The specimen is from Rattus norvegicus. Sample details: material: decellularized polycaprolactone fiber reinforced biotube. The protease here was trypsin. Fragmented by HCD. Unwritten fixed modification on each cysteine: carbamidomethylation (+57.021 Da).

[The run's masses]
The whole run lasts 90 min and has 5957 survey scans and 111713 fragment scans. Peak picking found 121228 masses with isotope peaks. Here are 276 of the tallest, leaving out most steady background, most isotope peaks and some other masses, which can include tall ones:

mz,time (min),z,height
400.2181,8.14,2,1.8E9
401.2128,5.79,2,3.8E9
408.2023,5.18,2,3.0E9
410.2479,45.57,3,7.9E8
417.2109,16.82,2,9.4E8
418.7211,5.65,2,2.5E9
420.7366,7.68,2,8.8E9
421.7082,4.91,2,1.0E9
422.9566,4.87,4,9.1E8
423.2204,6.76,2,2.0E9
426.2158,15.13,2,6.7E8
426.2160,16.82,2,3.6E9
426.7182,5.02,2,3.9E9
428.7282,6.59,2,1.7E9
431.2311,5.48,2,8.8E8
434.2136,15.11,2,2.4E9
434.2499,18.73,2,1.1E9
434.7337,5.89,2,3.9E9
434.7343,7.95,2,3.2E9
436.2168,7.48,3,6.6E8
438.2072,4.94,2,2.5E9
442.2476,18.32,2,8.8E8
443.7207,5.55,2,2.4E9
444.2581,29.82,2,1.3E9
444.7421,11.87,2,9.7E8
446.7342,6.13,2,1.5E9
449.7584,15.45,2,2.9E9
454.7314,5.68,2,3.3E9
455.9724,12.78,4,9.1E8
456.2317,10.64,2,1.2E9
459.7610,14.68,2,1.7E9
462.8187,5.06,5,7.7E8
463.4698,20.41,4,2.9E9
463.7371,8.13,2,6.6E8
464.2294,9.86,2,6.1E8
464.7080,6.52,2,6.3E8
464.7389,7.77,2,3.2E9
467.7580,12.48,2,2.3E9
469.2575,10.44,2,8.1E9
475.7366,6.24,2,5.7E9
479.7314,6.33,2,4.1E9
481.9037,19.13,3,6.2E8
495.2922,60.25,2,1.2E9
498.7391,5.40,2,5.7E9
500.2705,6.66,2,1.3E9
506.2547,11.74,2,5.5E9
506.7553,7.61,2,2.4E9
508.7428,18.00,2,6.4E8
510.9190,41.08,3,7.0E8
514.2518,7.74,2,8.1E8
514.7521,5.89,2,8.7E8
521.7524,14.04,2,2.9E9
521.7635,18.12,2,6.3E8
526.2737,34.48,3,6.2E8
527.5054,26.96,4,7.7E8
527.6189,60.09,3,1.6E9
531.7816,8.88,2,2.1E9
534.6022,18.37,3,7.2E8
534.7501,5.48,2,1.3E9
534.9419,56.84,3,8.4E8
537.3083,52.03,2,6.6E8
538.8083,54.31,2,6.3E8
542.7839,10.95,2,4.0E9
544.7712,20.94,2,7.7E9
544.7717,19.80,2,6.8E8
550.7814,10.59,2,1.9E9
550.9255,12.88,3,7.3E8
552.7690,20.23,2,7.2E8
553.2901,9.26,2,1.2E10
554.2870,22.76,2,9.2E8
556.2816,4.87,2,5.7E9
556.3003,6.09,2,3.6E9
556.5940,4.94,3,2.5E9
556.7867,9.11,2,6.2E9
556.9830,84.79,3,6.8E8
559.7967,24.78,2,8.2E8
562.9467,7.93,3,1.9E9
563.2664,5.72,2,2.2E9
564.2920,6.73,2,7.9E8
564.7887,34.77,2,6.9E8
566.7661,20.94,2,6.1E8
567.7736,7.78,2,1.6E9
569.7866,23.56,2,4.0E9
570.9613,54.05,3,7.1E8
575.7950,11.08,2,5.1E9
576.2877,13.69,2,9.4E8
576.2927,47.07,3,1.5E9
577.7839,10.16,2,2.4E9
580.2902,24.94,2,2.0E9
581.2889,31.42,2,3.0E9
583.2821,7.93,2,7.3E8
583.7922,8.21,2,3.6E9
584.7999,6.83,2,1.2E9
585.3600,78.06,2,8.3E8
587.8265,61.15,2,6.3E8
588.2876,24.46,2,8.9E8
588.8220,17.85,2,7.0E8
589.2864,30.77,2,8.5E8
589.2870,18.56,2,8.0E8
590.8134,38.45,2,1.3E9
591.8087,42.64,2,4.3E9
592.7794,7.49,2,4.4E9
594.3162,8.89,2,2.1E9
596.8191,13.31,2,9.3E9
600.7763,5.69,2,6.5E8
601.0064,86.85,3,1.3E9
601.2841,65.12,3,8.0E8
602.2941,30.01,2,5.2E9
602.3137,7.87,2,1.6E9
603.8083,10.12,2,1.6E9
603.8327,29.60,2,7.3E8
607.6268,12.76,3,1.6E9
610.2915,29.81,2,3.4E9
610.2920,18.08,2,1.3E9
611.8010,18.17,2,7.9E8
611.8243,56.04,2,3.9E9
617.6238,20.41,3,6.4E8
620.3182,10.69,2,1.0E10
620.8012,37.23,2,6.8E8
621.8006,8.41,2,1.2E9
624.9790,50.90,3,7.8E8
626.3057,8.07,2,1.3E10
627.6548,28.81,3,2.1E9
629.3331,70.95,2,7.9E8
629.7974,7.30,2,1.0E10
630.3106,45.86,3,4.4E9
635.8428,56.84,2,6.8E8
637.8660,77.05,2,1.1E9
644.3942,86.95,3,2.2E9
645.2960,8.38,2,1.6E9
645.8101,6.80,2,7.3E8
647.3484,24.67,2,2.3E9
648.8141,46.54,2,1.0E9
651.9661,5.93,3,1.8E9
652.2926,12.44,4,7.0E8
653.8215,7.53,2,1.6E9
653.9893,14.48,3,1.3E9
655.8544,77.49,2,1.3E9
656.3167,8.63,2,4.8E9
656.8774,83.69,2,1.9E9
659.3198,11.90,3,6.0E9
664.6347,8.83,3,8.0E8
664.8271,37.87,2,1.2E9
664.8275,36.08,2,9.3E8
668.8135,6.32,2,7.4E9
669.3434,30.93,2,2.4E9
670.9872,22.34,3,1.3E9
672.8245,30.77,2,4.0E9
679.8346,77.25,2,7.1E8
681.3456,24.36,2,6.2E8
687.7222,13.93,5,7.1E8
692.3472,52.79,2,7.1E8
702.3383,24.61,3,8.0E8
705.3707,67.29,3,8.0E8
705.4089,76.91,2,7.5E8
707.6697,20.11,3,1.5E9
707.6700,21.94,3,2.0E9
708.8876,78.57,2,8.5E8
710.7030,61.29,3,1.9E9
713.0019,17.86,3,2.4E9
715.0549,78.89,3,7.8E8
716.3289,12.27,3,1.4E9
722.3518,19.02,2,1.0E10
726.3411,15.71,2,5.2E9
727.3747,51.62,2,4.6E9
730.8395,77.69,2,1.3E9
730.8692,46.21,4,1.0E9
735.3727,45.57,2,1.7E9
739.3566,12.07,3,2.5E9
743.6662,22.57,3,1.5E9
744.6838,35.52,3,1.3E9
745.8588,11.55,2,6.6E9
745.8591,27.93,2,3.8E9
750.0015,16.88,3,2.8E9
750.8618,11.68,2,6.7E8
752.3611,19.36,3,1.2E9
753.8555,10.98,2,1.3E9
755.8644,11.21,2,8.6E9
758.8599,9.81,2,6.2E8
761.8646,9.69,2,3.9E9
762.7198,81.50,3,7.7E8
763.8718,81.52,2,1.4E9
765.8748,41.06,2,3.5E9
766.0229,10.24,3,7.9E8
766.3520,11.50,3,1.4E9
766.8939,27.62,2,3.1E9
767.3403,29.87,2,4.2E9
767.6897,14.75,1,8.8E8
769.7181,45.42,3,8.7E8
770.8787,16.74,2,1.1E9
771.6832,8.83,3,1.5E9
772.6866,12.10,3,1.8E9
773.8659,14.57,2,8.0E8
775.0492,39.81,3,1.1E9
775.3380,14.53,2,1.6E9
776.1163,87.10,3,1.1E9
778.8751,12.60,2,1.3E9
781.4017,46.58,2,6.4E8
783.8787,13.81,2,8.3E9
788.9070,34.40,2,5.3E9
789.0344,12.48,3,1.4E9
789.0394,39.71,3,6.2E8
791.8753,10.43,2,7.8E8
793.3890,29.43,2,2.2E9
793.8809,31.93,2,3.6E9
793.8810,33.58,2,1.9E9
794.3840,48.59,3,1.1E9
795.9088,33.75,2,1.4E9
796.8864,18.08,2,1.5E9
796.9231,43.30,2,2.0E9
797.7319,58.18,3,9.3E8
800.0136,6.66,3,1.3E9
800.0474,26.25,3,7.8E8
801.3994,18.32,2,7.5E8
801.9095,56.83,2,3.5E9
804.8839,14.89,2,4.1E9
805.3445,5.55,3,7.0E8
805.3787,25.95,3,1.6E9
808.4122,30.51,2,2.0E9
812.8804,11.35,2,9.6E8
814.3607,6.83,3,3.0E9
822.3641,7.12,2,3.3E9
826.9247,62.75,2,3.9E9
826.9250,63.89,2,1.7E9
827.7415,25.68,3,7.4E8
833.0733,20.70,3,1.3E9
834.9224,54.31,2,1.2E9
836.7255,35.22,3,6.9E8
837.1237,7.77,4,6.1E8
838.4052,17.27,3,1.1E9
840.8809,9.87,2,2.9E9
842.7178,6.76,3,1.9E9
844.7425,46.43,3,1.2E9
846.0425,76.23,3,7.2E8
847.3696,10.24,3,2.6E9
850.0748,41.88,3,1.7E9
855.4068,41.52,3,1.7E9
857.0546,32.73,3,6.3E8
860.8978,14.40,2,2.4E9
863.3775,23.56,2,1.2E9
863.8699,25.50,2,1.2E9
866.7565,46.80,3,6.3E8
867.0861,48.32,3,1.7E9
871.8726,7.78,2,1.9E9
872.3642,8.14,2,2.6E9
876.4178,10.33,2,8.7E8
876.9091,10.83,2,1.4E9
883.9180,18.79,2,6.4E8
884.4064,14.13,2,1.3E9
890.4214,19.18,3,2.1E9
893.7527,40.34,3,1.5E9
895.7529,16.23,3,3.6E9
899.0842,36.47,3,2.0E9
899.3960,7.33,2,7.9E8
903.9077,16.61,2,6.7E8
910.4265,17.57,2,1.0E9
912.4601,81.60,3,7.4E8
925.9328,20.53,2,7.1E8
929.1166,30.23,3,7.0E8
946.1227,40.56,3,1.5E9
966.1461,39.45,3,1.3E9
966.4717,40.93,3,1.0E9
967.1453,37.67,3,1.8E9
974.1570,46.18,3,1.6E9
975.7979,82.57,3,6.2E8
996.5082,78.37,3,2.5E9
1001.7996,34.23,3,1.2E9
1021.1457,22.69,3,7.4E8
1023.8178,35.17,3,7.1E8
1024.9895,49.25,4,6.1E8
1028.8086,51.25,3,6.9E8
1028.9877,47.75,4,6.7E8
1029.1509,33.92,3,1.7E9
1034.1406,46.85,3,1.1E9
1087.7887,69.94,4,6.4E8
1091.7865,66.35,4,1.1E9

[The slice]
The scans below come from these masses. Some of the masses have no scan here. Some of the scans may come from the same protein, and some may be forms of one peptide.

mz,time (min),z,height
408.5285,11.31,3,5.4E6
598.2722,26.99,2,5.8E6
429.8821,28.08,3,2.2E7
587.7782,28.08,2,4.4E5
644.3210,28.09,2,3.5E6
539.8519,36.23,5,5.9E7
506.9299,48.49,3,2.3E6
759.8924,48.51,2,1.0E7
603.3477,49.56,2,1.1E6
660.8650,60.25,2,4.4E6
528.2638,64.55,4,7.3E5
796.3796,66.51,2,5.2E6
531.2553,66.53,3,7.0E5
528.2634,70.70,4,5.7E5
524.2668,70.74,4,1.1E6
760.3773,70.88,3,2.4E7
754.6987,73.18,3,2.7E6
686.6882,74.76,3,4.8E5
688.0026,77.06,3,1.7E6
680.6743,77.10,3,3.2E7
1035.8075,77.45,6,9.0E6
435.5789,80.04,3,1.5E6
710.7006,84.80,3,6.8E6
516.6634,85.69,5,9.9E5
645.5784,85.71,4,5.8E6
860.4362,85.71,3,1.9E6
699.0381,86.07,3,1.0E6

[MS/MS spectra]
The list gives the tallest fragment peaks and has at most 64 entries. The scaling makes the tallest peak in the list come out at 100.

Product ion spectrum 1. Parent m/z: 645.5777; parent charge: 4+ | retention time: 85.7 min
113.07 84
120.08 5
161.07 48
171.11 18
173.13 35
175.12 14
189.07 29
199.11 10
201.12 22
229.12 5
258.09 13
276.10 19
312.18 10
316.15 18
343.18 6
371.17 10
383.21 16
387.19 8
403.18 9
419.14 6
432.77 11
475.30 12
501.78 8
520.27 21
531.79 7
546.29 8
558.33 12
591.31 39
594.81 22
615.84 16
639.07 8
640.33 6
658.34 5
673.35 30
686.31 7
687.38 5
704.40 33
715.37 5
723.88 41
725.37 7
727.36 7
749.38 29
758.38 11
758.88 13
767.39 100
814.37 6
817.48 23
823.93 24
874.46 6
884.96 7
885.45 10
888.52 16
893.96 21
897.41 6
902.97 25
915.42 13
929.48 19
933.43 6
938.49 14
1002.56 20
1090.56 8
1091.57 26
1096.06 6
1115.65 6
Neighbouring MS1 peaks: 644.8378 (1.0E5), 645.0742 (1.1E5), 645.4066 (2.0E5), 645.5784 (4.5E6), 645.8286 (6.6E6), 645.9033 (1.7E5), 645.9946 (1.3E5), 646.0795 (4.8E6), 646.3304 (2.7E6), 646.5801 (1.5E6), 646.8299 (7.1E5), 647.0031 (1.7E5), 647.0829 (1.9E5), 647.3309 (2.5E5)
Assignment: GMSISDLAGTLSTDDLNALIAHAHR
Assignment confidence: secure
Other possibilities: none found
Protein: MICOS complex subunit Mic60 (Immt, Q3KR86)
Annotation:
161.07  a2
173.13  internal-SI-CO
175.12  y1
189.07  b2
201.12  internal-SI
229.12  internal-DL
258.09  b3-H2O
276.10  b3
312.18  y2
316.15  internal-ISD
371.17  b4-H2O
383.21  y3
387.19  internal-SDLA
403.18  internal-SISD
419.14  internal-STDD
501.78  y9(2+)
520.27  y4
558.33  y10(2+)
591.31  y5
615.84  y11(2+)
673.35  y12(2+)
686.31  b7-H2O
704.40  y6
723.88  y13(2+)
758.38  y14-H2O(2+)
758.88  y14-NH3(2+)
767.39  y14(2+)
814.37  b9-H2O
817.48  y7
823.93  y15(2+)
874.46  y16(2+)
888.52  y8
893.96  y17-H2O(2+)
902.97  y17(2+)
915.42  b10-H2O
929.48  y18-H2O(2+)
933.43  b10
938.49  y18(2+)
1002.56  y9
1096.06  y21(2+)
1115.65  y10

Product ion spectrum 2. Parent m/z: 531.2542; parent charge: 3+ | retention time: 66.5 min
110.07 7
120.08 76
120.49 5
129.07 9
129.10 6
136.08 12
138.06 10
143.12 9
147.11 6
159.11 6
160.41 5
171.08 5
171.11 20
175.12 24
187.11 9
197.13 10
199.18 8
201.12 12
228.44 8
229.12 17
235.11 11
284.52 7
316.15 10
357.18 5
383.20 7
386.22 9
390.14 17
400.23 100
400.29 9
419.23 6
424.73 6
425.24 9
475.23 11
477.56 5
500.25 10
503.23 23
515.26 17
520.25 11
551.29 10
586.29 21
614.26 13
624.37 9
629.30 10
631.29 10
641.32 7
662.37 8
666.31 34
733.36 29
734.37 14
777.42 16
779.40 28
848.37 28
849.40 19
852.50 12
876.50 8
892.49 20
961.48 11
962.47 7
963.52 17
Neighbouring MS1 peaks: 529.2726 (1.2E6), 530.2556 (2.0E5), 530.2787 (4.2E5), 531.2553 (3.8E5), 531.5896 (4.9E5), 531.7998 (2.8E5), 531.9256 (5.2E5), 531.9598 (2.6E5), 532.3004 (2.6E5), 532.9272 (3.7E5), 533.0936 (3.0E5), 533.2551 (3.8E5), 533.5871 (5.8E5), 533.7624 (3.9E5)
Assignment: AM[+15.9949]GNLQIDFADPQR
Assignment confidence: secure
Other possibilities: none found
Protein: Guanine nucleotide-binding protein G(i) subunit alpha-2 (Gnai2, P04897)
Annotation:
120.08  F immonium
175.12  y1
201.12  internal-ID-CO
229.12  internal-ID
357.18  internal-QID
383.20  y3-NH3
390.14  b4
400.23  y3
475.23  a5
503.23  b5
515.26  y4
586.29  y5
614.26  b6-NH3
631.29  b6
733.36  y6
848.37  y7
961.48  y8

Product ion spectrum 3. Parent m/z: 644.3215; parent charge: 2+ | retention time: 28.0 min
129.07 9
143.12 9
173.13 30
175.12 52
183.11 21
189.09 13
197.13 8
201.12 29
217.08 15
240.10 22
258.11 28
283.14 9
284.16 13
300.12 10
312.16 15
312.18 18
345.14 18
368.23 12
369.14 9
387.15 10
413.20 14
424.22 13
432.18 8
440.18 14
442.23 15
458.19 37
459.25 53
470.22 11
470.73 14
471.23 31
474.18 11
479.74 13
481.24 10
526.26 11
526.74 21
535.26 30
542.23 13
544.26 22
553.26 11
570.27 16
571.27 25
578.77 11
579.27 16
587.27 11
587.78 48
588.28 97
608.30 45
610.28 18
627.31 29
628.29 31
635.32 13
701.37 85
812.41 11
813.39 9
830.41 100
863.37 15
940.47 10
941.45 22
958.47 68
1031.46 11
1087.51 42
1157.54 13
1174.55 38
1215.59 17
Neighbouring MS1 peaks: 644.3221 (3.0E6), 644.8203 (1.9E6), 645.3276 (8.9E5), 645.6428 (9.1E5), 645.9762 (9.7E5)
Assignment: LSEQELEFHR
Assignment confidence: secure
Other possibilities: none found
Protein: MICOS complex subunit Mic60 (Immt, Q3KR86)
Annotation:
173.13  a2
175.12  y1
183.11  b2-H2O
189.09  internal-SE-CO
201.12  b2
217.08  internal-SE
240.10  internal-EQ-H2O
258.11  internal-EQ
312.16  b3-H2O
312.18  y2
345.14  internal-SEQ
369.14  internal-EQE-H2O
387.15  internal-EQE
459.25  y3
470.73  y7-H2O(2+)
471.23  y7-NH3(2+)
474.18  internal-SEQE
479.74  y7(2+)
535.26  y8-H2O(2+)
544.26  y8(2+)
578.77  y9-H2O(2+)
579.27  y9-NH3(2+)
587.27  b5
587.78  y9(2+)
588.28  y4
635.32  parent-H2O(2+)
701.37  y5
813.39  y6-NH3
830.41  y6
940.47  y7-H2O
941.45  y7-NH3
958.47  y7
1087.51  y8
1174.55  y9

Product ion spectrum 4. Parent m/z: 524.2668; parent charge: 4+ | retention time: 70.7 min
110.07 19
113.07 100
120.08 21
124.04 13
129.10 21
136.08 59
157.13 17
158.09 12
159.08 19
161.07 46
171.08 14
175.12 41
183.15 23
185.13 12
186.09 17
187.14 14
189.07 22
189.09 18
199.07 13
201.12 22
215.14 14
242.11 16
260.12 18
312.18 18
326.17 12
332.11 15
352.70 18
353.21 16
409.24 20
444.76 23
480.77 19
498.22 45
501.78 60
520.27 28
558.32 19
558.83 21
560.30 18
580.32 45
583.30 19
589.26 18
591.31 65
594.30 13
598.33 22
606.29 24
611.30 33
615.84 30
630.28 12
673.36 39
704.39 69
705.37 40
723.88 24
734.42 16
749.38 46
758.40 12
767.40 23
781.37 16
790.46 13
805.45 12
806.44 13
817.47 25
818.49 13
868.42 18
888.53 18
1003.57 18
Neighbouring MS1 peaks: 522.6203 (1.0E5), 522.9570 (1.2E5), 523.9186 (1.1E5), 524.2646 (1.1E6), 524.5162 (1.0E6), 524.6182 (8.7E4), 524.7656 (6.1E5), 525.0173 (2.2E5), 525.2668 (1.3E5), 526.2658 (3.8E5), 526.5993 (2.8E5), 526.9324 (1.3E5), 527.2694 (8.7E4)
Assignment: GMTGTLSTDDLNALIAHAHR
Assignment confidence: secure
Other possibilities: none found
Protein: a variant or close relative of MICOS complex subunit Mic60 (Immt, Q3KR86)
Annotation:
110.07  H immonium
157.13  internal-AL-CO
158.09  y1-NH3
159.08  internal-TG
161.07  a2
171.08  internal-ST-H2O
175.12  y1
185.13  internal-AL
187.14  internal-TL-CO
189.07  b2
189.09  internal-ST
201.12  internal-LS
215.14  internal-TL
242.11  internal-TGT-H2O
260.12  internal-TGT
312.18  y2
332.11  internal-TDD
352.70  y6(2+)
409.24  y7(2+)
444.76  y8(2+)
501.78  y9(2+)
520.27  y4
558.32  y10(2+)
583.30  y16(3+)
591.31  y5
615.84  y11(2+)
630.28  b7-H2O
673.36  y12(2+)
704.39  y6
723.88  y13(2+)
758.40  y14-H2O(2+)
767.40  y14(2+)
817.47  y7
888.53  y8

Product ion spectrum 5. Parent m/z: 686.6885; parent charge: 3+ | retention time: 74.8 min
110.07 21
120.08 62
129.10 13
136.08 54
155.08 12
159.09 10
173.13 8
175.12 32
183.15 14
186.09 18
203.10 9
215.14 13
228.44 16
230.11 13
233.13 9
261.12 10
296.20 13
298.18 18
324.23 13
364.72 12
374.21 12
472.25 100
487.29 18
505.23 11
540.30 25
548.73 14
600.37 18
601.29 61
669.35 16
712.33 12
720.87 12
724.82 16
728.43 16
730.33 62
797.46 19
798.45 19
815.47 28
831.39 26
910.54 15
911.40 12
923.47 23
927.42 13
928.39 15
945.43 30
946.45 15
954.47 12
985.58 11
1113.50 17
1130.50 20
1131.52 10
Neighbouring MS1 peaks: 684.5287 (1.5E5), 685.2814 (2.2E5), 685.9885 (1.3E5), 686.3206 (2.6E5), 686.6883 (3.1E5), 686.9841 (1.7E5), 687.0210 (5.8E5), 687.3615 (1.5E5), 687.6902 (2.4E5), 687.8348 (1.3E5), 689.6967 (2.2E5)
Assignment: YPLLLQSIGQNTEEPAER
Assignment confidence: secure
Other possibilities: none found
Protein: Rho guanine nucleotide exchange factor 1 (Arhgef1, Q9Z1I6)
Annotation:
136.08  Y immonium
175.12  y1
186.09  internal-GQ
233.13  a2
261.12  b2
324.23  internal-PLL
374.21  b3
472.25  y4
487.29  b4
600.37  b5
601.29  y5
712.33  y6-H2O
728.43  b6
730.33  y6
797.46  b7-H2O
798.45  b7-NH3
815.47  b7
831.39  y7
910.54  b8-H2O
927.42  y8-H2O
928.39  y8-NH3
945.43  y8
985.58  b9
1130.50  y10

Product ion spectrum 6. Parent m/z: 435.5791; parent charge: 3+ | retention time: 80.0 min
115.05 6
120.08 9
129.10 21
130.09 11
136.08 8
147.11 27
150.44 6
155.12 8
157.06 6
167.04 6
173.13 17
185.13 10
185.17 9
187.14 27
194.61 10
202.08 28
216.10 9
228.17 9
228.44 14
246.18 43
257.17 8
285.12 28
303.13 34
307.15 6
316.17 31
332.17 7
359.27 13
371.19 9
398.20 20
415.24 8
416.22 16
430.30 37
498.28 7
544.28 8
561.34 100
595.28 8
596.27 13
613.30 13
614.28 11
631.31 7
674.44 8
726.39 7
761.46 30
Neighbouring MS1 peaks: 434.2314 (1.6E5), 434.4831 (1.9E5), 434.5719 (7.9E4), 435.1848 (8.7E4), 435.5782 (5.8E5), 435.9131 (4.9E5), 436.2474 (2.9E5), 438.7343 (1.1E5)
Assignment: SNTIQSIMAIVK
Assignment confidence: secure
Other possibilities: none found
Protein: Guanine nucleotide-binding protein G(i) subunit alpha-2 (Gnai2, P04897)
Annotation:
129.10  y1-H2O
130.09  y1-NH3
147.11  y1
185.13  internal-AI
202.08  b2
216.10  internal-NT
228.17  y2-H2O
246.18  y2
285.12  b3-H2O
303.13  b3
316.17  internal-IMA
359.27  y3
398.20  b4-H2O
415.24  internal-MAIV
416.22  b4
430.30  y4
544.28  b5
561.34  y5
613.30  b6-H2O
614.28  b6-NH3
631.31  b6
674.44  y6
726.39  b7-H2O
761.46  y7

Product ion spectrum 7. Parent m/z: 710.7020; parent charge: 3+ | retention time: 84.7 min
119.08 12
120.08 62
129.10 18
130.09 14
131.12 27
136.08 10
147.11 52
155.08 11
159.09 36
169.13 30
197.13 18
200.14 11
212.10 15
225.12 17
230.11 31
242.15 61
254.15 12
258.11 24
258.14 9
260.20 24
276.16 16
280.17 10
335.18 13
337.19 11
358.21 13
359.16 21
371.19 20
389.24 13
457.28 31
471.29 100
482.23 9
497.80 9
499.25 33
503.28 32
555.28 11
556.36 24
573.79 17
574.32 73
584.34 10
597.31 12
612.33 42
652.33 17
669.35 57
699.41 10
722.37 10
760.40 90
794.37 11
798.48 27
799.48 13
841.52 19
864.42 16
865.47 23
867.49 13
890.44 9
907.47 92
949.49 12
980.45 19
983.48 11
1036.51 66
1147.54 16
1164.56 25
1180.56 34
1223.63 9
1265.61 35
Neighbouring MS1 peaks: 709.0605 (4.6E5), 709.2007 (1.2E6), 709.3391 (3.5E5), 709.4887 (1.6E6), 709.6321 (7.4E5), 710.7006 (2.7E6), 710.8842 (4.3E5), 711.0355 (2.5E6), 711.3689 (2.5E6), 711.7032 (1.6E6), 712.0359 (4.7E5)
Assignment: LQEQLGPVTQEFWANLEK
Assignment confidence: secure
Other possibilities: none found
Protein: Apolipoprotein A-I (Apoa1, P04639)
Annotation:
120.08  F immonium
129.10  y1-H2O
130.09  y1-NH3
147.11  y1
155.08  internal-GP
159.09  W immonium
169.13  internal-PV-CO
197.13  internal-PV
212.10  internal-TQ-H2O
225.12  b2-NH3
230.11  internal-TQ
242.15  b2
254.15  internal-GPV
258.11  internal-QE
258.14  y2-H2O
276.16  y2
359.16  internal-TQE
371.19  b3
389.24  y3
482.23  b4-NH3
499.25  b4
503.28  y4
555.28  internal-PVTQE
573.79  y9-H2O(2+)
574.32  y5
584.34  a5
612.33  b5
652.33  b6-NH3
669.35  b6
722.37  y12-H2O(2+)
760.40  y6
865.47  b8
890.44  y7-NH3
907.47  y7
949.49  b9-NH3
1036.51  y8
1147.54  y9-NH3
1164.56  y9
1223.63  b11
1265.61  y10

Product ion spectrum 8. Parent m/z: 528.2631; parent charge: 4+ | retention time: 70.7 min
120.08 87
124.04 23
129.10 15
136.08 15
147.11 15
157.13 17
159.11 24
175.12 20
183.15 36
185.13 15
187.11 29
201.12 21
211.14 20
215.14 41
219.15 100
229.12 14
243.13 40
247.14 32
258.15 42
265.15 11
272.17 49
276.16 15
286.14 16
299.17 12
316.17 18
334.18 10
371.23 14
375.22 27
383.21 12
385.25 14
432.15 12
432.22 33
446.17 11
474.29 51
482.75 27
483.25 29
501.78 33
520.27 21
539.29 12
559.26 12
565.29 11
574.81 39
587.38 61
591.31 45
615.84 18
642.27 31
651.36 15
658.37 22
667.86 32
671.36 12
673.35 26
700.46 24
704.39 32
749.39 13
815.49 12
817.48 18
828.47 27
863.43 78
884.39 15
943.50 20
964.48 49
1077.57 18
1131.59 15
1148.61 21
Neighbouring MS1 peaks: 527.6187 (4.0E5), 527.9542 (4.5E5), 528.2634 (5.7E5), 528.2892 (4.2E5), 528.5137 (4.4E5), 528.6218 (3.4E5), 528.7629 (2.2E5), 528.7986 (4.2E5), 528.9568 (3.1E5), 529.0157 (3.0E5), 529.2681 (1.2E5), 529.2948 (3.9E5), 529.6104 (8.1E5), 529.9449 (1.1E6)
Against scan 4, the neutral mass is about 15.99 Da heavier. Recurring here: scan 4's y1, y4, y5, y6, y7, y9(2+), y11(2+) and y12(2+).
Assignment: GM[+15.9949]TGTLSTDDLNALIAHAHR
Assignment confidence: probable
Other possibilities: none found
Protein: a variant or close relative of MICOS complex subunit Mic60 (Immt, Q3KR86)
Annotation:
175.12  y1
383.21  y3
446.17  b5-H2O
501.78  y9(2+)
520.27  y4
559.26  b6-H2O
591.31  y5
615.84  y11(2+)
673.35  y12(2+)
704.39  y6
817.48  y7
Probable co-eluting peptide: LEPISNDDLLVVEK, charge 3, m/z 528.62; its peaks: y1 147.11, b2 243.13, y2 276.16, y3 375.22, y4 474.29, y5 587.38, y6 700.46, y7 815.49, b8 884.39

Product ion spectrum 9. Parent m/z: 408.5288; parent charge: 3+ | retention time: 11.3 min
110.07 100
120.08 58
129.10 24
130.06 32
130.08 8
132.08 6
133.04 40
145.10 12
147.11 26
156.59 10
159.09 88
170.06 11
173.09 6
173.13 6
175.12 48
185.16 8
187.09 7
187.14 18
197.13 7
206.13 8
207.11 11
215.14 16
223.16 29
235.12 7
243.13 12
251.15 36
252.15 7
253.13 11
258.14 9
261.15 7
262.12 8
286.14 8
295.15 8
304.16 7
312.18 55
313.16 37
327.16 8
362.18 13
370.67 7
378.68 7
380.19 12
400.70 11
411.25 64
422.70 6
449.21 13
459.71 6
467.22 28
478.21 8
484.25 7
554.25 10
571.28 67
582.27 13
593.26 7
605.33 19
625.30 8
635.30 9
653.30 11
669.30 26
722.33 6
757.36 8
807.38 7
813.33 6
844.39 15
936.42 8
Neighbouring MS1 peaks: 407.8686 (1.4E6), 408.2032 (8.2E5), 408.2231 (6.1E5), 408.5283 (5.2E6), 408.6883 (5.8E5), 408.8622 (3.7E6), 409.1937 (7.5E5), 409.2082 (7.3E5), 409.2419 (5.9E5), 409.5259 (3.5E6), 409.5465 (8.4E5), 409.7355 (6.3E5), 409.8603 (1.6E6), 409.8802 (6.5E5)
Assignment: HLESWCVHR
Assignment confidence: secure
Other possibilities: none found
Protein: NADH dehydrogenase [ubiquinone] 1 beta subcomplex subunit 9 (Ndufb9, B5DER0)
Annotation:
110.07  H immonium
133.04  C(cam) immonium
156.59  y2(2+)
159.09  W immonium
175.12  y1
206.13  y3(2+)
215.14  internal-LE-CO
223.16  a2
243.13  internal-LE
251.15  b2
286.14  y4(2+)
295.15  y2-NH3
312.18  y2
327.16  b5(2+)
362.18  b3-H2O
370.67  y5-NH3(2+)
380.19  b3
411.25  y3
422.70  y6(2+)
449.21  b4-H2O
467.22  b4
478.21  y7-H2O(2+)
554.25  y4-NH3
571.28  y4
635.30  b5-H2O
653.30  b5
757.36  y5
813.33  b6
844.39  y6

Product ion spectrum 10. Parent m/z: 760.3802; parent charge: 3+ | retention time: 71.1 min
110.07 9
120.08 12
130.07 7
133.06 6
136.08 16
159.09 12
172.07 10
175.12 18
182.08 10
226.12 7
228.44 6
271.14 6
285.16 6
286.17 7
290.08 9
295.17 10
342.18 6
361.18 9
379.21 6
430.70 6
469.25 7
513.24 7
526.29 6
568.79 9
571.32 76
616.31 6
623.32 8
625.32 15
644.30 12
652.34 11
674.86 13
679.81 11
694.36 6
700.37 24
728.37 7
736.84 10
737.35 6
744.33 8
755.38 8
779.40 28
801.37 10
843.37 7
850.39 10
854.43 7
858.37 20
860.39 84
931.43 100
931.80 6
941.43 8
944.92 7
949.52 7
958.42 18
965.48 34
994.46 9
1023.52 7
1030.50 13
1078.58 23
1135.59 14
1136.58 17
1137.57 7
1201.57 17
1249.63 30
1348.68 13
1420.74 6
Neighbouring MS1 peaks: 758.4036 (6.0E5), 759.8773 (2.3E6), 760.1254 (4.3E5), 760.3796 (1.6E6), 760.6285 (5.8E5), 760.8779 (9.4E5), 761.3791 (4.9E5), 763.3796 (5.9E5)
Assignment: LSDVAHGVWIGNVACEPLADR
Assignment confidence: secure
Other possibilities: none found
Protein: Plexin-D1 (Plxnd1, D4AA77)
Annotation:
110.07  H immonium
159.09  W immonium
172.07  internal-GN
175.12  y1
271.14  internal-GNV
285.16  internal-IGN
286.17  y5(2+)
290.08  internal-CE
361.18  y3
430.70  y7(2+)
571.32  y5
616.31  b12-H2O(2+)
623.32  b6
625.32  b12(2+)
674.86  b13(2+)
700.37  y6
779.40  b8
843.37  y7-NH3
860.39  y7
931.43  y8
965.48  b9
1030.50  y9
1078.58  b10
1135.59  b11
1201.57  y11
1249.63  b12

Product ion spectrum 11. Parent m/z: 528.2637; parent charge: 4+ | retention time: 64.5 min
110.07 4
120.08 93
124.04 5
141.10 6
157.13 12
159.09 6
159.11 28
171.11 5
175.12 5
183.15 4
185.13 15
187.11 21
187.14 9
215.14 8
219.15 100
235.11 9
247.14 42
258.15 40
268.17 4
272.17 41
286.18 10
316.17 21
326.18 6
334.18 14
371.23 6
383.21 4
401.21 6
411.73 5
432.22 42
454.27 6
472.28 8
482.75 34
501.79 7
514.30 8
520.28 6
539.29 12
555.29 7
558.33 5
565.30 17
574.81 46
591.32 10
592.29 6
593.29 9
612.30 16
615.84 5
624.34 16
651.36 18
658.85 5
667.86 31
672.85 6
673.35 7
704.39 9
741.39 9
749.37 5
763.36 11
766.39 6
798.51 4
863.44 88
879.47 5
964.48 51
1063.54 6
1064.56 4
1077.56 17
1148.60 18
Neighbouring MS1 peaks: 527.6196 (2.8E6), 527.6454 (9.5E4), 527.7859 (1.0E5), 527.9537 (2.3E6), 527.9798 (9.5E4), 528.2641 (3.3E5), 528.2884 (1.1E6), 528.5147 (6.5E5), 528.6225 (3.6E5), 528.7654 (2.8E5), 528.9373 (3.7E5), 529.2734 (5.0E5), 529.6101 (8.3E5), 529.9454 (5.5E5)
The same precursor as scan 8, but 6 min earlier. Recurring here: scan 8's y1, y3, y4, y5, y6, y9(2+), y11(2+) and y12(2+).
Assignment: GM[+15.9949]TGTLSTDDLNALIAHAHR
Assignment confidence: probable
Other possibilities: none found
Protein: a variant or close relative of MICOS complex subunit Mic60 (Immt, Q3KR86)
Annotation:
110.07  H immonium
175.12  y1
383.21  y3
501.79  y9(2+)
520.28  y4
558.33  y10(2+)
591.32  y5
615.84  y11(2+)
673.35  y12(2+)
704.39  y6
Probable co-eluting peptide: VFSVAITPDHLEPR, charge 3, m/z 527.62; its peaks: b2 247.14, y2 272.17, b3 334.18, y3 401.21, y4 514.30, y5 651.36, y6 766.39, y7 863.44, y8 964.48, y9 1077.56, y10 1148.60

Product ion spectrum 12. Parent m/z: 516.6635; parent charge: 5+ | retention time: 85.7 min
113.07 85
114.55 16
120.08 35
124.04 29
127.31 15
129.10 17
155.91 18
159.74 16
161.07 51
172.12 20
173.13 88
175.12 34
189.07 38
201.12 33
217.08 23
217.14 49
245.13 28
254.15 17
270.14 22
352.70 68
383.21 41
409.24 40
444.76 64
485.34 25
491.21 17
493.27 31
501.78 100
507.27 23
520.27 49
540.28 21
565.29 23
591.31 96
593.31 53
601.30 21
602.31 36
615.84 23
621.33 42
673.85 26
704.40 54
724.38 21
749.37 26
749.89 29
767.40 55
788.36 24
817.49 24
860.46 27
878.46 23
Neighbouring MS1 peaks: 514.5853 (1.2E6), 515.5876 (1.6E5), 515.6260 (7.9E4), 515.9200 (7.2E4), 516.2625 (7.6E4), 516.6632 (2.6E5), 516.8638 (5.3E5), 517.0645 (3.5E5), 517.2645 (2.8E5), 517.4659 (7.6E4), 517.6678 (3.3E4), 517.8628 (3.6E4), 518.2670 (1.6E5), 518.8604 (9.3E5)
Same neutral mass as scan 1, at another charge and at about the same time. Shared peaks include scan 1's y3, y4, y5, y6, y7, y9(2+), y11(2+) and y14(2+).
Assignment: GMSISDLAGTLSTDDLNALIAHAHR
Assignment confidence: secure
Other possibilities: none found
Protein: MICOS complex subunit Mic60 (Immt, Q3KR86)
Annotation:
161.07  a2
173.13  internal-SI-CO
175.12  y1
189.07  b2
201.12  internal-SI
217.08  internal-TD
352.70  y6(2+)
383.21  y3
409.24  y7(2+)
444.76  y8(2+)
493.27  y9-NH3(2+)
501.78  y9(2+)
520.27  y4
591.31  y5
602.31  y17(3+)
615.84  y11(2+)
704.40  y6
767.40  y14(2+)
817.49  y7

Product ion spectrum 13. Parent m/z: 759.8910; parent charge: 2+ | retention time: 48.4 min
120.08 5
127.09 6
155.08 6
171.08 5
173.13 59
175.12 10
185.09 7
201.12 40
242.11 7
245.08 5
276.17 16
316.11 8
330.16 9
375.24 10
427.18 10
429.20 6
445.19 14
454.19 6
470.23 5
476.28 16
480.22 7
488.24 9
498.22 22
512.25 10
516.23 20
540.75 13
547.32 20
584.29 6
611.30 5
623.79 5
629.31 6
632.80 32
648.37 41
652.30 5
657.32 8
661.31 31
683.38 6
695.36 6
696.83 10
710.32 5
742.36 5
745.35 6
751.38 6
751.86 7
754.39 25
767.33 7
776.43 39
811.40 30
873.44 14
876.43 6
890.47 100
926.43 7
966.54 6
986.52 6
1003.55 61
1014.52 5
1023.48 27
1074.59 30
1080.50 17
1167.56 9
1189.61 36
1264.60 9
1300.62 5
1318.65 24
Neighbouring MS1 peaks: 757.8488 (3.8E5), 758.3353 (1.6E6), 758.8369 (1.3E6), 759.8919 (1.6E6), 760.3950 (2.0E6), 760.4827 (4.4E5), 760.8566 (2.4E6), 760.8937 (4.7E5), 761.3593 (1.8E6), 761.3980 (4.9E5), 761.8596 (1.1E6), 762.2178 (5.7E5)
Assignment: SLEDALNQTATVTR
Assignment confidence: secure
Other possibilities: none found
Protein: MICOS complex subunit Mic60 (Immt, Q3KR86)
Annotation:
173.13  a2
175.12  y1
201.12  b2
245.08  internal-ED
276.17  y2
316.11  internal-EDA
330.16  b3
375.24  y3
427.18  b4-H2O
445.19  b4
476.28  y4
498.22  b5-H2O
516.23  b5
547.32  y5
611.30  b6-H2O
629.31  b6
648.37  y6
751.38  parent-NH3(2+)
776.43  y7
873.44  y8-NH3
890.47  y8
986.52  y9-NH3
1003.55  y9
1074.59  y10
1189.61  y11
1318.65  y12

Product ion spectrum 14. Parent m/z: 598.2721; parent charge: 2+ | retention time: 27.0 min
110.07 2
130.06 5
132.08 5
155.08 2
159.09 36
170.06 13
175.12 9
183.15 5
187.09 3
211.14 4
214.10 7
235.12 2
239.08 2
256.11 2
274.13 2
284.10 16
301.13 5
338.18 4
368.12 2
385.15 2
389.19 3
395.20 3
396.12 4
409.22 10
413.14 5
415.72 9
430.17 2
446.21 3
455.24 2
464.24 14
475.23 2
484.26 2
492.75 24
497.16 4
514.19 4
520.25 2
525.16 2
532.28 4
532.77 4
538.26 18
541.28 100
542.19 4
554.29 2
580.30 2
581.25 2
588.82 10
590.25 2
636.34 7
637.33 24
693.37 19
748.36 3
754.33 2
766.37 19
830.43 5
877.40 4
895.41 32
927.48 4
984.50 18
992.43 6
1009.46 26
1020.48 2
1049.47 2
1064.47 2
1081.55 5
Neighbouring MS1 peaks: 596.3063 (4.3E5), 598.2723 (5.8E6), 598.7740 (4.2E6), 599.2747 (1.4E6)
Assignment: WNEEVEAYR
Assignment confidence: secure
Other possibilities: none found
Protein: Apolipoprotein A-I (Apoa1, P04639)
Annotation:
159.09  W immonium
175.12  y1
284.10  b2-NH3
301.13  b2
338.18  y2
409.22  y3
413.14  b3-NH3
430.17  b3
520.25  y4-H2O
538.26  y4
542.19  b4-NH3
637.33  y5
748.36  y6-H2O
766.37  y6
877.40  y7-H2O
895.41  y7
992.43  y8-NH3
1009.46  y8

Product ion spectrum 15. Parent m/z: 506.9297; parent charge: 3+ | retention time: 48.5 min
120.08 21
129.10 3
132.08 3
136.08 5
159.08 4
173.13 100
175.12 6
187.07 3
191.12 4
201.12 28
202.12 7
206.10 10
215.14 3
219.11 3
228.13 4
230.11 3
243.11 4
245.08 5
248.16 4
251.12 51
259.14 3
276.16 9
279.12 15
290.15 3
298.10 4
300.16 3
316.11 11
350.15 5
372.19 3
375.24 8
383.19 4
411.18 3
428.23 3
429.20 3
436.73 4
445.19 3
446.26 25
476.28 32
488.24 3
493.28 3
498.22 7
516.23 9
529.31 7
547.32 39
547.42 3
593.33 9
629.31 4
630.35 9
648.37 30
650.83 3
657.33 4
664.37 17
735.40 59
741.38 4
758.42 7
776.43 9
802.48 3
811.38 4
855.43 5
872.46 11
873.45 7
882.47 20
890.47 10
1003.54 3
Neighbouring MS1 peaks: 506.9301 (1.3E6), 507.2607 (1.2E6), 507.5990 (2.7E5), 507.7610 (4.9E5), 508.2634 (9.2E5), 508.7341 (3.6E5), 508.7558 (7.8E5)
Same neutral mass as scan 13, in a different charge state and at about the same time. Shared peaks include scan 13's y2, y3, y4, y5, y6, y7, y8 and y9.
Assignment: SLEDALNQTATVTR
Assignment confidence: secure
Other possibilities: none found
Protein: MICOS complex subunit Mic60 (Immt, Q3KR86)
Annotation:
159.08  internal-DA-CO
173.13  a2
175.12  y1
187.07  internal-DA
201.12  b2
202.12  internal-QT-CO
228.13  internal-LN
230.11  internal-QT
243.11  internal-NQ
245.08  internal-ED
259.14  y2-NH3
276.16  y2
298.10  internal-EDA-H2O
300.16  internal-DAL
316.11  internal-EDA
375.24  y3
429.20  internal-LEDA
436.73  y8-H2O(2+)
445.19  b4
476.28  y4
493.28  y9-H2O(2+)
498.22  b5-H2O
516.23  b5
529.31  y5-H2O
547.32  y5
629.31  b6
648.37  y6
650.83  y12-H2O(2+)
758.42  y7-H2O
776.43  y7
872.46  y8-H2O
873.45  y8-NH3
890.47  y8
1003.54  y9
Probable co-eluting peptide: MFAAFPTTK, charge 2, m/z 507.26; its peaks: y2 248.16, b2 279.12, b3 350.15, y4 446.26, y5 593.33, y6 664.37, y7 735.40, y8 882.47

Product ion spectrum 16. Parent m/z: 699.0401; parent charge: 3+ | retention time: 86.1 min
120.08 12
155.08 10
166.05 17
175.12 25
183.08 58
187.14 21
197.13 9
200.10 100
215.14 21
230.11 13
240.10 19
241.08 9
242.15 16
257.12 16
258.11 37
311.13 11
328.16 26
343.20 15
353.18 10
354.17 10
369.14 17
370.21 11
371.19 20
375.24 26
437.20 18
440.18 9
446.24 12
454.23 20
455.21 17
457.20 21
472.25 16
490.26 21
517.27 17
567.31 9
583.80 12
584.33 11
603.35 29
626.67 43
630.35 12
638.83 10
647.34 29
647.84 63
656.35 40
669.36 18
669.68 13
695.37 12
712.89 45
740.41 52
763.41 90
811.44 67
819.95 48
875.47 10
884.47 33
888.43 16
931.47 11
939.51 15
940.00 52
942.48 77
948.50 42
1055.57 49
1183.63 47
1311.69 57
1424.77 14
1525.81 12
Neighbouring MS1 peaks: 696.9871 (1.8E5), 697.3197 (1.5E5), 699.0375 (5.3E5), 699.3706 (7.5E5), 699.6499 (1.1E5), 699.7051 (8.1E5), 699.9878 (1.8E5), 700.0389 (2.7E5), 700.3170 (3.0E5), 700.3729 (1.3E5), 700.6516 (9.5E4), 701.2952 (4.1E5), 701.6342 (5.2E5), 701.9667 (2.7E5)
Assignment: AQQEITIQQLMAHLDSIR
Assignment confidence: secure
Other possibilities: none found
Protein: Coiled-coil domain-containing protein 90B, mitochondrial (Ccdc90b, Q4V897)
Annotation:
175.12  y1
183.08  b2-NH3
187.14  internal-IT-CO
197.13  internal-IT-H2O
200.10  b2
215.14  internal-IT
230.11  internal-QE-CO
240.10  internal-QE-H2O
242.15  internal-IQ
257.12  internal-QQ
258.11  internal-QE
311.13  b3-NH3
328.16  b3
343.20  internal-TIQ
353.18  internal-QEI-H2O
370.21  internal-IQQ
371.19  internal-QEI
375.24  y3
440.18  b4-NH3
457.20  b4
472.25  y4-H2O
490.26  y4
583.80  y10-NH3(2+)
603.35  y5
647.34  y11-H2O(2+)
647.84  y11-NH3(2+)
656.35  y11(2+)
712.89  y12(2+)
740.41  y6
763.41  y13(2+)
811.44  y7
819.95  y14(2+)
875.47  y15-H2O(2+)
884.47  y15(2+)
939.51  y16-H2O(2+)
940.00  y16-NH3(2+)
942.48  y8
948.50  y16(2+)
1055.57  y9
1183.63  y10
1311.69  y11
1424.77  y12
1525.81  y13

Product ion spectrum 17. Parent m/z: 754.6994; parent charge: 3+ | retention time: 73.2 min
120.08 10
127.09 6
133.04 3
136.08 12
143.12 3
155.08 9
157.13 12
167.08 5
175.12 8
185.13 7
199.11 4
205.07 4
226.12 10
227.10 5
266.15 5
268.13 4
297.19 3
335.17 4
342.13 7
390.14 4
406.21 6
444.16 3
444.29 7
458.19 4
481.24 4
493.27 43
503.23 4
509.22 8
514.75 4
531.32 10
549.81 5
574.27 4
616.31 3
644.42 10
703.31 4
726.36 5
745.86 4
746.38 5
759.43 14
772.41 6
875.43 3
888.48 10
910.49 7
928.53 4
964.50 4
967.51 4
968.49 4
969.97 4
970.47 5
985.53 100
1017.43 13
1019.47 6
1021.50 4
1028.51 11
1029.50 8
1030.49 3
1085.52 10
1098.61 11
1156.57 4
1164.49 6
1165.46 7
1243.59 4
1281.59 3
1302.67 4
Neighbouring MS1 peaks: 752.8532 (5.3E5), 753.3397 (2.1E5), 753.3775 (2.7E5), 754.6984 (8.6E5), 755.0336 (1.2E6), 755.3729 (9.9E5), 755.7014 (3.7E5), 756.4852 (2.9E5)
Assignment: ALSCAAEEQGM[+15.9949]LPEDLSGVIR
Assignment confidence: secure
Other possibilities: none found
Protein: Guanine nucleotide-binding protein G(i) subunit alpha-2 (Gnai2, P04897)
Annotation:
133.04  C(cam) immonium
157.13  a2
175.12  y1
185.13  b2
199.11  internal-PE-CO
205.07  internal-GM[+15.9949]
227.10  internal-PE
342.13  internal-PED
390.14  internal-SCAA
444.29  y4
458.19  internal-AEEQ
493.27  y9(2+)
503.23  b5
531.32  y5
549.81  y10(2+)
574.27  b6
644.42  y6
703.31  b7
759.43  y7
888.48  y8
967.51  y9-H2O
968.49  y9-NH3
985.53  y9
1017.43  b10
1030.49  y19-H2O(2+)
1098.61  y10
1164.49  b11
1302.67  y12

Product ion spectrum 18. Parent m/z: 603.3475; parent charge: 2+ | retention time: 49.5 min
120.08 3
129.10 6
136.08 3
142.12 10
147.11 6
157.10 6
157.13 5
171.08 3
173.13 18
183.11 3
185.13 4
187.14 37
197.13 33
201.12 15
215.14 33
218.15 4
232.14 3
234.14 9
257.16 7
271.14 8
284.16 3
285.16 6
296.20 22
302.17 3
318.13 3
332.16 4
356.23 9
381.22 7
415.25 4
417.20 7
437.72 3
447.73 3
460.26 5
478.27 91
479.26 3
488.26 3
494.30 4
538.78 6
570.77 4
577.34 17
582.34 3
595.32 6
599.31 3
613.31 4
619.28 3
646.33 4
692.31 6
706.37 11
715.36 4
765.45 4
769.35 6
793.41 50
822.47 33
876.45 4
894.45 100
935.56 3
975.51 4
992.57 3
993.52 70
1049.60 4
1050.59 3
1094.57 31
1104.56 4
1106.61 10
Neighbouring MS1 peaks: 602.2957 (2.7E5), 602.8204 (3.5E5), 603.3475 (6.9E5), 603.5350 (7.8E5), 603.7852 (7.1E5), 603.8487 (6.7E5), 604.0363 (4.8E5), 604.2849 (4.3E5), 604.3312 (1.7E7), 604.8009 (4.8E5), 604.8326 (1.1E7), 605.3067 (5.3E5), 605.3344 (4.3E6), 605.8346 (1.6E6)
Assignment: VGGGIGGTILYAK
Assignment confidence: probable
Other possibilities: none found
Protein: MICOS complex subunit Mic60 (Immt, Q3KR86)
Annotation:
129.10  a2
136.08  Y immonium
147.11  y1
157.10  b2
201.12  y2-NH3
218.15  y2
271.14  b4
381.22  y3
494.30  y4
599.31  b8
765.45  y7
822.47  y8
935.56  y9
992.57  y10
1049.60  y11
1106.61  y12

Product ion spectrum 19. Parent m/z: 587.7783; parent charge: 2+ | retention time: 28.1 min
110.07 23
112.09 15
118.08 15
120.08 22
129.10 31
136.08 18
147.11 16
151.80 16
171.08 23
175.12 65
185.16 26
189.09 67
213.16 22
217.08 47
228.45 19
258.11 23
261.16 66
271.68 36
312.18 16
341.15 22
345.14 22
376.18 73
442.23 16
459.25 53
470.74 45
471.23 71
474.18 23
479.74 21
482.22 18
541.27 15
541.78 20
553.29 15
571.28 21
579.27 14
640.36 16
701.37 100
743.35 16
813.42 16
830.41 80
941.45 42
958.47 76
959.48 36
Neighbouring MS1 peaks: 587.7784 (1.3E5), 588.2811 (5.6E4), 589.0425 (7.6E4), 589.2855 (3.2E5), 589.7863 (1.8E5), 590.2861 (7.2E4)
Compared with scan 3, the neutral mass is about 113.09 Da lighter. The two peak together, so the shorter may have broken off the longer in the ion source. The peaks in common include that scan's y1, y2, y3, y5, y6, y7 and y7(2+). Shifted by that mass: that scan's b5 to 474.18 (b4 here).
Assignment: SEQELEFHR
Assignment confidence: secure
Other possibilities: none found
Protein: MICOS complex subunit Mic60 (Immt, Q3KR86)
Annotation:
110.07  H immonium
112.09  R-NH3 immonium
120.08  F immonium
175.12  y1
189.09  a2
217.08  b2
258.11  internal-EQ
312.18  y2
345.14  b3
459.25  y3
470.74  y7-H2O(2+)
471.23  y7-NH3(2+)
474.18  b4
479.74  y7(2+)
701.37  y5
830.41  y6
941.45  y7-NH3
958.47  y7

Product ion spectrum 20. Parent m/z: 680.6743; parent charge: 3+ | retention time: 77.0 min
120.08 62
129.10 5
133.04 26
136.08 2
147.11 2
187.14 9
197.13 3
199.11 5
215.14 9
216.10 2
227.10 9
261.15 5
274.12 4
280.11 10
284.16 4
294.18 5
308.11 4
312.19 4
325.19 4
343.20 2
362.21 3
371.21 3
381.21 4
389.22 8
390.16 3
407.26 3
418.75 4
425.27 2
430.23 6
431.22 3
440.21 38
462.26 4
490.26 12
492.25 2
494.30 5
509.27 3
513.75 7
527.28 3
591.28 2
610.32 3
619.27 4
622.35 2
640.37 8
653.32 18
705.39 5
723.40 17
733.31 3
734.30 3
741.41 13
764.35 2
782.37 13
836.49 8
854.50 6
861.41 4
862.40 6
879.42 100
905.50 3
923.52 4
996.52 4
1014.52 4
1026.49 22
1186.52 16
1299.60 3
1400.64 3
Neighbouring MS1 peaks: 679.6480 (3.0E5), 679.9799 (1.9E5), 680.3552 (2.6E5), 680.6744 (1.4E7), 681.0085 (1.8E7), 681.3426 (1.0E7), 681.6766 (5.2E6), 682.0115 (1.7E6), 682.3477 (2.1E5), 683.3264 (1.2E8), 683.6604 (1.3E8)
Assignment: ITQSPLTICFPEYTGANK
Assignment confidence: secure
Other possibilities: none found
Protein: Guanine nucleotide-binding protein G(i) subunit alpha-2 (Gnai2, P04897)
Annotation:
120.08  F immonium
129.10  y1-H2O
133.04  C(cam) immonium
136.08  Y immonium
147.11  y1
187.14  a2
197.13  b2-H2O
199.11  internal-PE-CO
215.14  b2
216.10  internal-QS
227.10  internal-PE
261.15  y2
274.12  internal-IC
280.11  internal-CF-CO
294.18  internal-PLT-H2O
308.11  internal-CF
312.19  internal-PLT
325.19  b3-H2O
343.20  b3
389.22  y4
390.16  internal-PEY
425.27  internal-PLTI
430.23  b4
440.21  y8(2+)
490.26  y5
509.27  b5-H2O
513.75  y9(2+)
527.28  b5
619.27  internal-PEYTGA
622.35  b6-H2O
640.37  b6
653.32  y6
723.40  b7-H2O
741.41  b7
764.35  y7-H2O
782.37  y7
836.49  b8-H2O
854.50  b8
861.41  y8-H2O
862.40  y8-NH3
879.42  y8
996.52  b9-H2O
1014.52  b9
1026.49  y9
1186.52  y10
1299.60  y11
1400.64  y12

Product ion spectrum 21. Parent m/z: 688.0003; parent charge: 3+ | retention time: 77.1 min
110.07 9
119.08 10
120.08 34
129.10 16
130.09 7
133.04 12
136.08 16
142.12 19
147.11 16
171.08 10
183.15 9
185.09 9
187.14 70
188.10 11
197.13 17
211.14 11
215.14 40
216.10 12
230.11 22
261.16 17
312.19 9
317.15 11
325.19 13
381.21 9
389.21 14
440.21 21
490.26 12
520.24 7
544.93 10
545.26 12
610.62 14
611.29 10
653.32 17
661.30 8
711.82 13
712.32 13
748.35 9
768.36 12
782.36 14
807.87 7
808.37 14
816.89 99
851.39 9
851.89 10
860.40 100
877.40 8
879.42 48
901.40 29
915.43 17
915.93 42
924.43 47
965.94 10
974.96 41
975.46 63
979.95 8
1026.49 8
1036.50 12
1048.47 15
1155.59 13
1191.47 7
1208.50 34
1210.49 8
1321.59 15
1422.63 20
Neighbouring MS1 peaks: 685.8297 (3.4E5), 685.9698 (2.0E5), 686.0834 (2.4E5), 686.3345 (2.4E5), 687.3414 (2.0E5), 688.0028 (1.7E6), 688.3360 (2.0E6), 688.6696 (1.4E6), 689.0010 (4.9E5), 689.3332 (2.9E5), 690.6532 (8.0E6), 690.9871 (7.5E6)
Assignment: unidentified

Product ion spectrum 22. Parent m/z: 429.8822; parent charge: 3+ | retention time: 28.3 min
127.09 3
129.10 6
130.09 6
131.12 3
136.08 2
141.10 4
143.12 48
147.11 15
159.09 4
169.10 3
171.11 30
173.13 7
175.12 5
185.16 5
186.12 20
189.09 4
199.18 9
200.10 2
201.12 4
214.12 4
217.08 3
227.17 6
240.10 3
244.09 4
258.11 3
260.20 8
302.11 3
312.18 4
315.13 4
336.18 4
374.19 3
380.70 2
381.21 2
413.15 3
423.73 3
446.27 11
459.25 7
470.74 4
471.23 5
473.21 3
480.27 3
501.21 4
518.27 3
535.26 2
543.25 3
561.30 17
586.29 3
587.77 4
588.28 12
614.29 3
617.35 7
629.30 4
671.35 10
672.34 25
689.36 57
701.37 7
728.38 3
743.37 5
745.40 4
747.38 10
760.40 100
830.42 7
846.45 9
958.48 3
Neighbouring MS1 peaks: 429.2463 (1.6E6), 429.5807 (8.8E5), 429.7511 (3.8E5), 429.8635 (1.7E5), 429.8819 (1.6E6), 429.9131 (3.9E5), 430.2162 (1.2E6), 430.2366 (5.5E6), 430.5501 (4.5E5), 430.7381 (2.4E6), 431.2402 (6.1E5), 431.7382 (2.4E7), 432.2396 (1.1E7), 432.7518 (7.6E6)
Same neutral mass as scan 3, in a different charge state and at about the same time. The peaks in common include scan 3's y1, y2, y3, y4, y5, y6, y7 and y9(2+).
Assignment: LSEQELEFHR
Assignment confidence: probable
Other possibilities: none found
Protein: MICOS complex subunit Mic60 (Immt, Q3KR86)
Annotation:
173.13  a2
175.12  y1
201.12  b2
312.18  y2
459.25  y3
470.74  y7-H2O(2+)
471.23  y7-NH3(2+)
535.26  y8-H2O(2+)
587.77  y9(2+)
588.28  y4
701.37  y5
830.42  y6
958.48  y7

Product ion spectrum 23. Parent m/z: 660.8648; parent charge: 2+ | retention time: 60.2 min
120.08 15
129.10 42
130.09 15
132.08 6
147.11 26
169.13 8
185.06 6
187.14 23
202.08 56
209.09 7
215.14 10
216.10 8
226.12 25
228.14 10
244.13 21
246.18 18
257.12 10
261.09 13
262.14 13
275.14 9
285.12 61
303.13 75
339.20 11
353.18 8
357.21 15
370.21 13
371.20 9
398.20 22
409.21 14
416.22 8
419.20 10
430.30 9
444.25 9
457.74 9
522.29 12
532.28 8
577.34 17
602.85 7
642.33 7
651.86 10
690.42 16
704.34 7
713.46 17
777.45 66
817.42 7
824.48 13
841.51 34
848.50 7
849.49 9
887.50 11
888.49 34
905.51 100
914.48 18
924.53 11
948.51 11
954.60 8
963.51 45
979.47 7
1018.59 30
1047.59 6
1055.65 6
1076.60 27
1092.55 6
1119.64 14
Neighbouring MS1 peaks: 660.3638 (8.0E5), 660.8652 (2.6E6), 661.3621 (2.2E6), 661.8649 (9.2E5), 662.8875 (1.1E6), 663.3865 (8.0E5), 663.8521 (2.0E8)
Against scan 6, this peptide measures about 16.00 Da heavier. Shared peaks include scan 6's b2, b3, b4, y1, y2 and y4. Moved by the same mass: that scan's y5 to 577.34, y6 to 690.42, y7 to 777.45.
Assignment: SNTIQSIM[+15.9949]AIVK
Assignment confidence: secure
Other possibilities: none found
Protein: Guanine nucleotide-binding protein G(i) subunit alpha-2 (Gnai2, P04897)
Annotation:
129.10  y1-H2O
130.09  y1-NH3
147.11  y1
185.06  b2-NH3
187.14  internal-TI-CO
202.08  b2
215.14  internal-TI
216.10  internal-NT
246.18  y2
275.14  a3
285.12  b3-H2O
303.13  b3
398.20  b4-H2O
416.22  b4
419.20  internal-SIM[+15.9949]A
430.30  y4
444.25  y8-H2O(2+)
577.34  y5
651.86  parent-H2O(2+)
690.42  y6
713.46  y7-CH4SO
777.45  y7
841.51  y8-CH4SO
887.50  y8-H2O
888.49  y8-NH3
905.51  y8
954.60  y9-CH4SO
1018.59  y9
1055.65  y10-CH4SO
1119.64  y10

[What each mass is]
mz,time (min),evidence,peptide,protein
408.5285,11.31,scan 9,HLESWCVHR,Ndufb9
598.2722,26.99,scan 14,WNEEVEAYR,Apoa1
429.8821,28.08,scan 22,LSEQELEFHR,Immt
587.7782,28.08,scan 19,SEQELEFHR,Immt
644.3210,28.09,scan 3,LSEQELEFHR,Immt
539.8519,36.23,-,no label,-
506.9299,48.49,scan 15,SLEDALNQTATVTR,Immt
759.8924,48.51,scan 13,SLEDALNQTATVTR,Immt
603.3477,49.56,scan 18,VGGGIGGTILYAK,Immt
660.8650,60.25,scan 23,SNTIQSIM[+15.9949]AIVK,Gnai2
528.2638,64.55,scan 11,GM[+15.9949]TGTLSTDDLNALIAHAHR,a variant or close relative of Immt
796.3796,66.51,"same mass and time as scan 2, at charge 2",AM[+15.9949]GNLQIDFADPQR,Gnai2
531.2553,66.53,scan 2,AM[+15.9949]GNLQIDFADPQR,Gnai2
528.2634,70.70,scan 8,GM[+15.9949]TGTLSTDDLNALIAHAHR,a variant or close relative of Immt
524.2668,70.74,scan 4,GMTGTLSTDDLNALIAHAHR,a variant or close relative of Immt
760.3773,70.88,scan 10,LSDVAHGVWIGNVACEPLADR,Plxnd1
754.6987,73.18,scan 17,ALSCAAEEQGM[+15.9949]LPEDLSGVIR,Gnai2
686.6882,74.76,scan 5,YPLLLQSIGQNTEEPAER,Arhgef1
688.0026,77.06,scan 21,no label,-
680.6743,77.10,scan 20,ITQSPLTICFPEYTGANK,Gnai2
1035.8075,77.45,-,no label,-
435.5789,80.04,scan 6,SNTIQSIMAIVK,Gnai2
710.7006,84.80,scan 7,LQEQLGPVTQEFWANLEK,Apoa1
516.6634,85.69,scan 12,GMSISDLAGTLSTDDLNALIAHAHR,Immt
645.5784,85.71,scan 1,GMSISDLAGTLSTDDLNALIAHAHR,Immt
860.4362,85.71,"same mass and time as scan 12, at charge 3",GMSISDLAGTLSTDDLNALIAHAHR,Immt
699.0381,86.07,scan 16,AQQEITIQQLMAHLDSIR,Ccdc90b

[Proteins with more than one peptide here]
- Scans 1, 3, 4, 8, 11, 12, 13, 15, 18, 19 and 22: 6 peptides of MICOS complex subunit Mic60 (Immt, Q3KR86) or of its close relatives.
- Scans 2, 6, 17, 20 and 23: 4 peptides of Guanine nucleotide-binding protein G(i) subunit alpha-2 (Gnai2, P04897). These scans cover residues 75-100, 109-129 and 279-296 of its 355 residues.
- Scans 7 and 14: 2 peptides of Apolipoprotein A-I (Apoa1, P04639). These scans cover residues 83-100 and 131-139 of its 259 residues.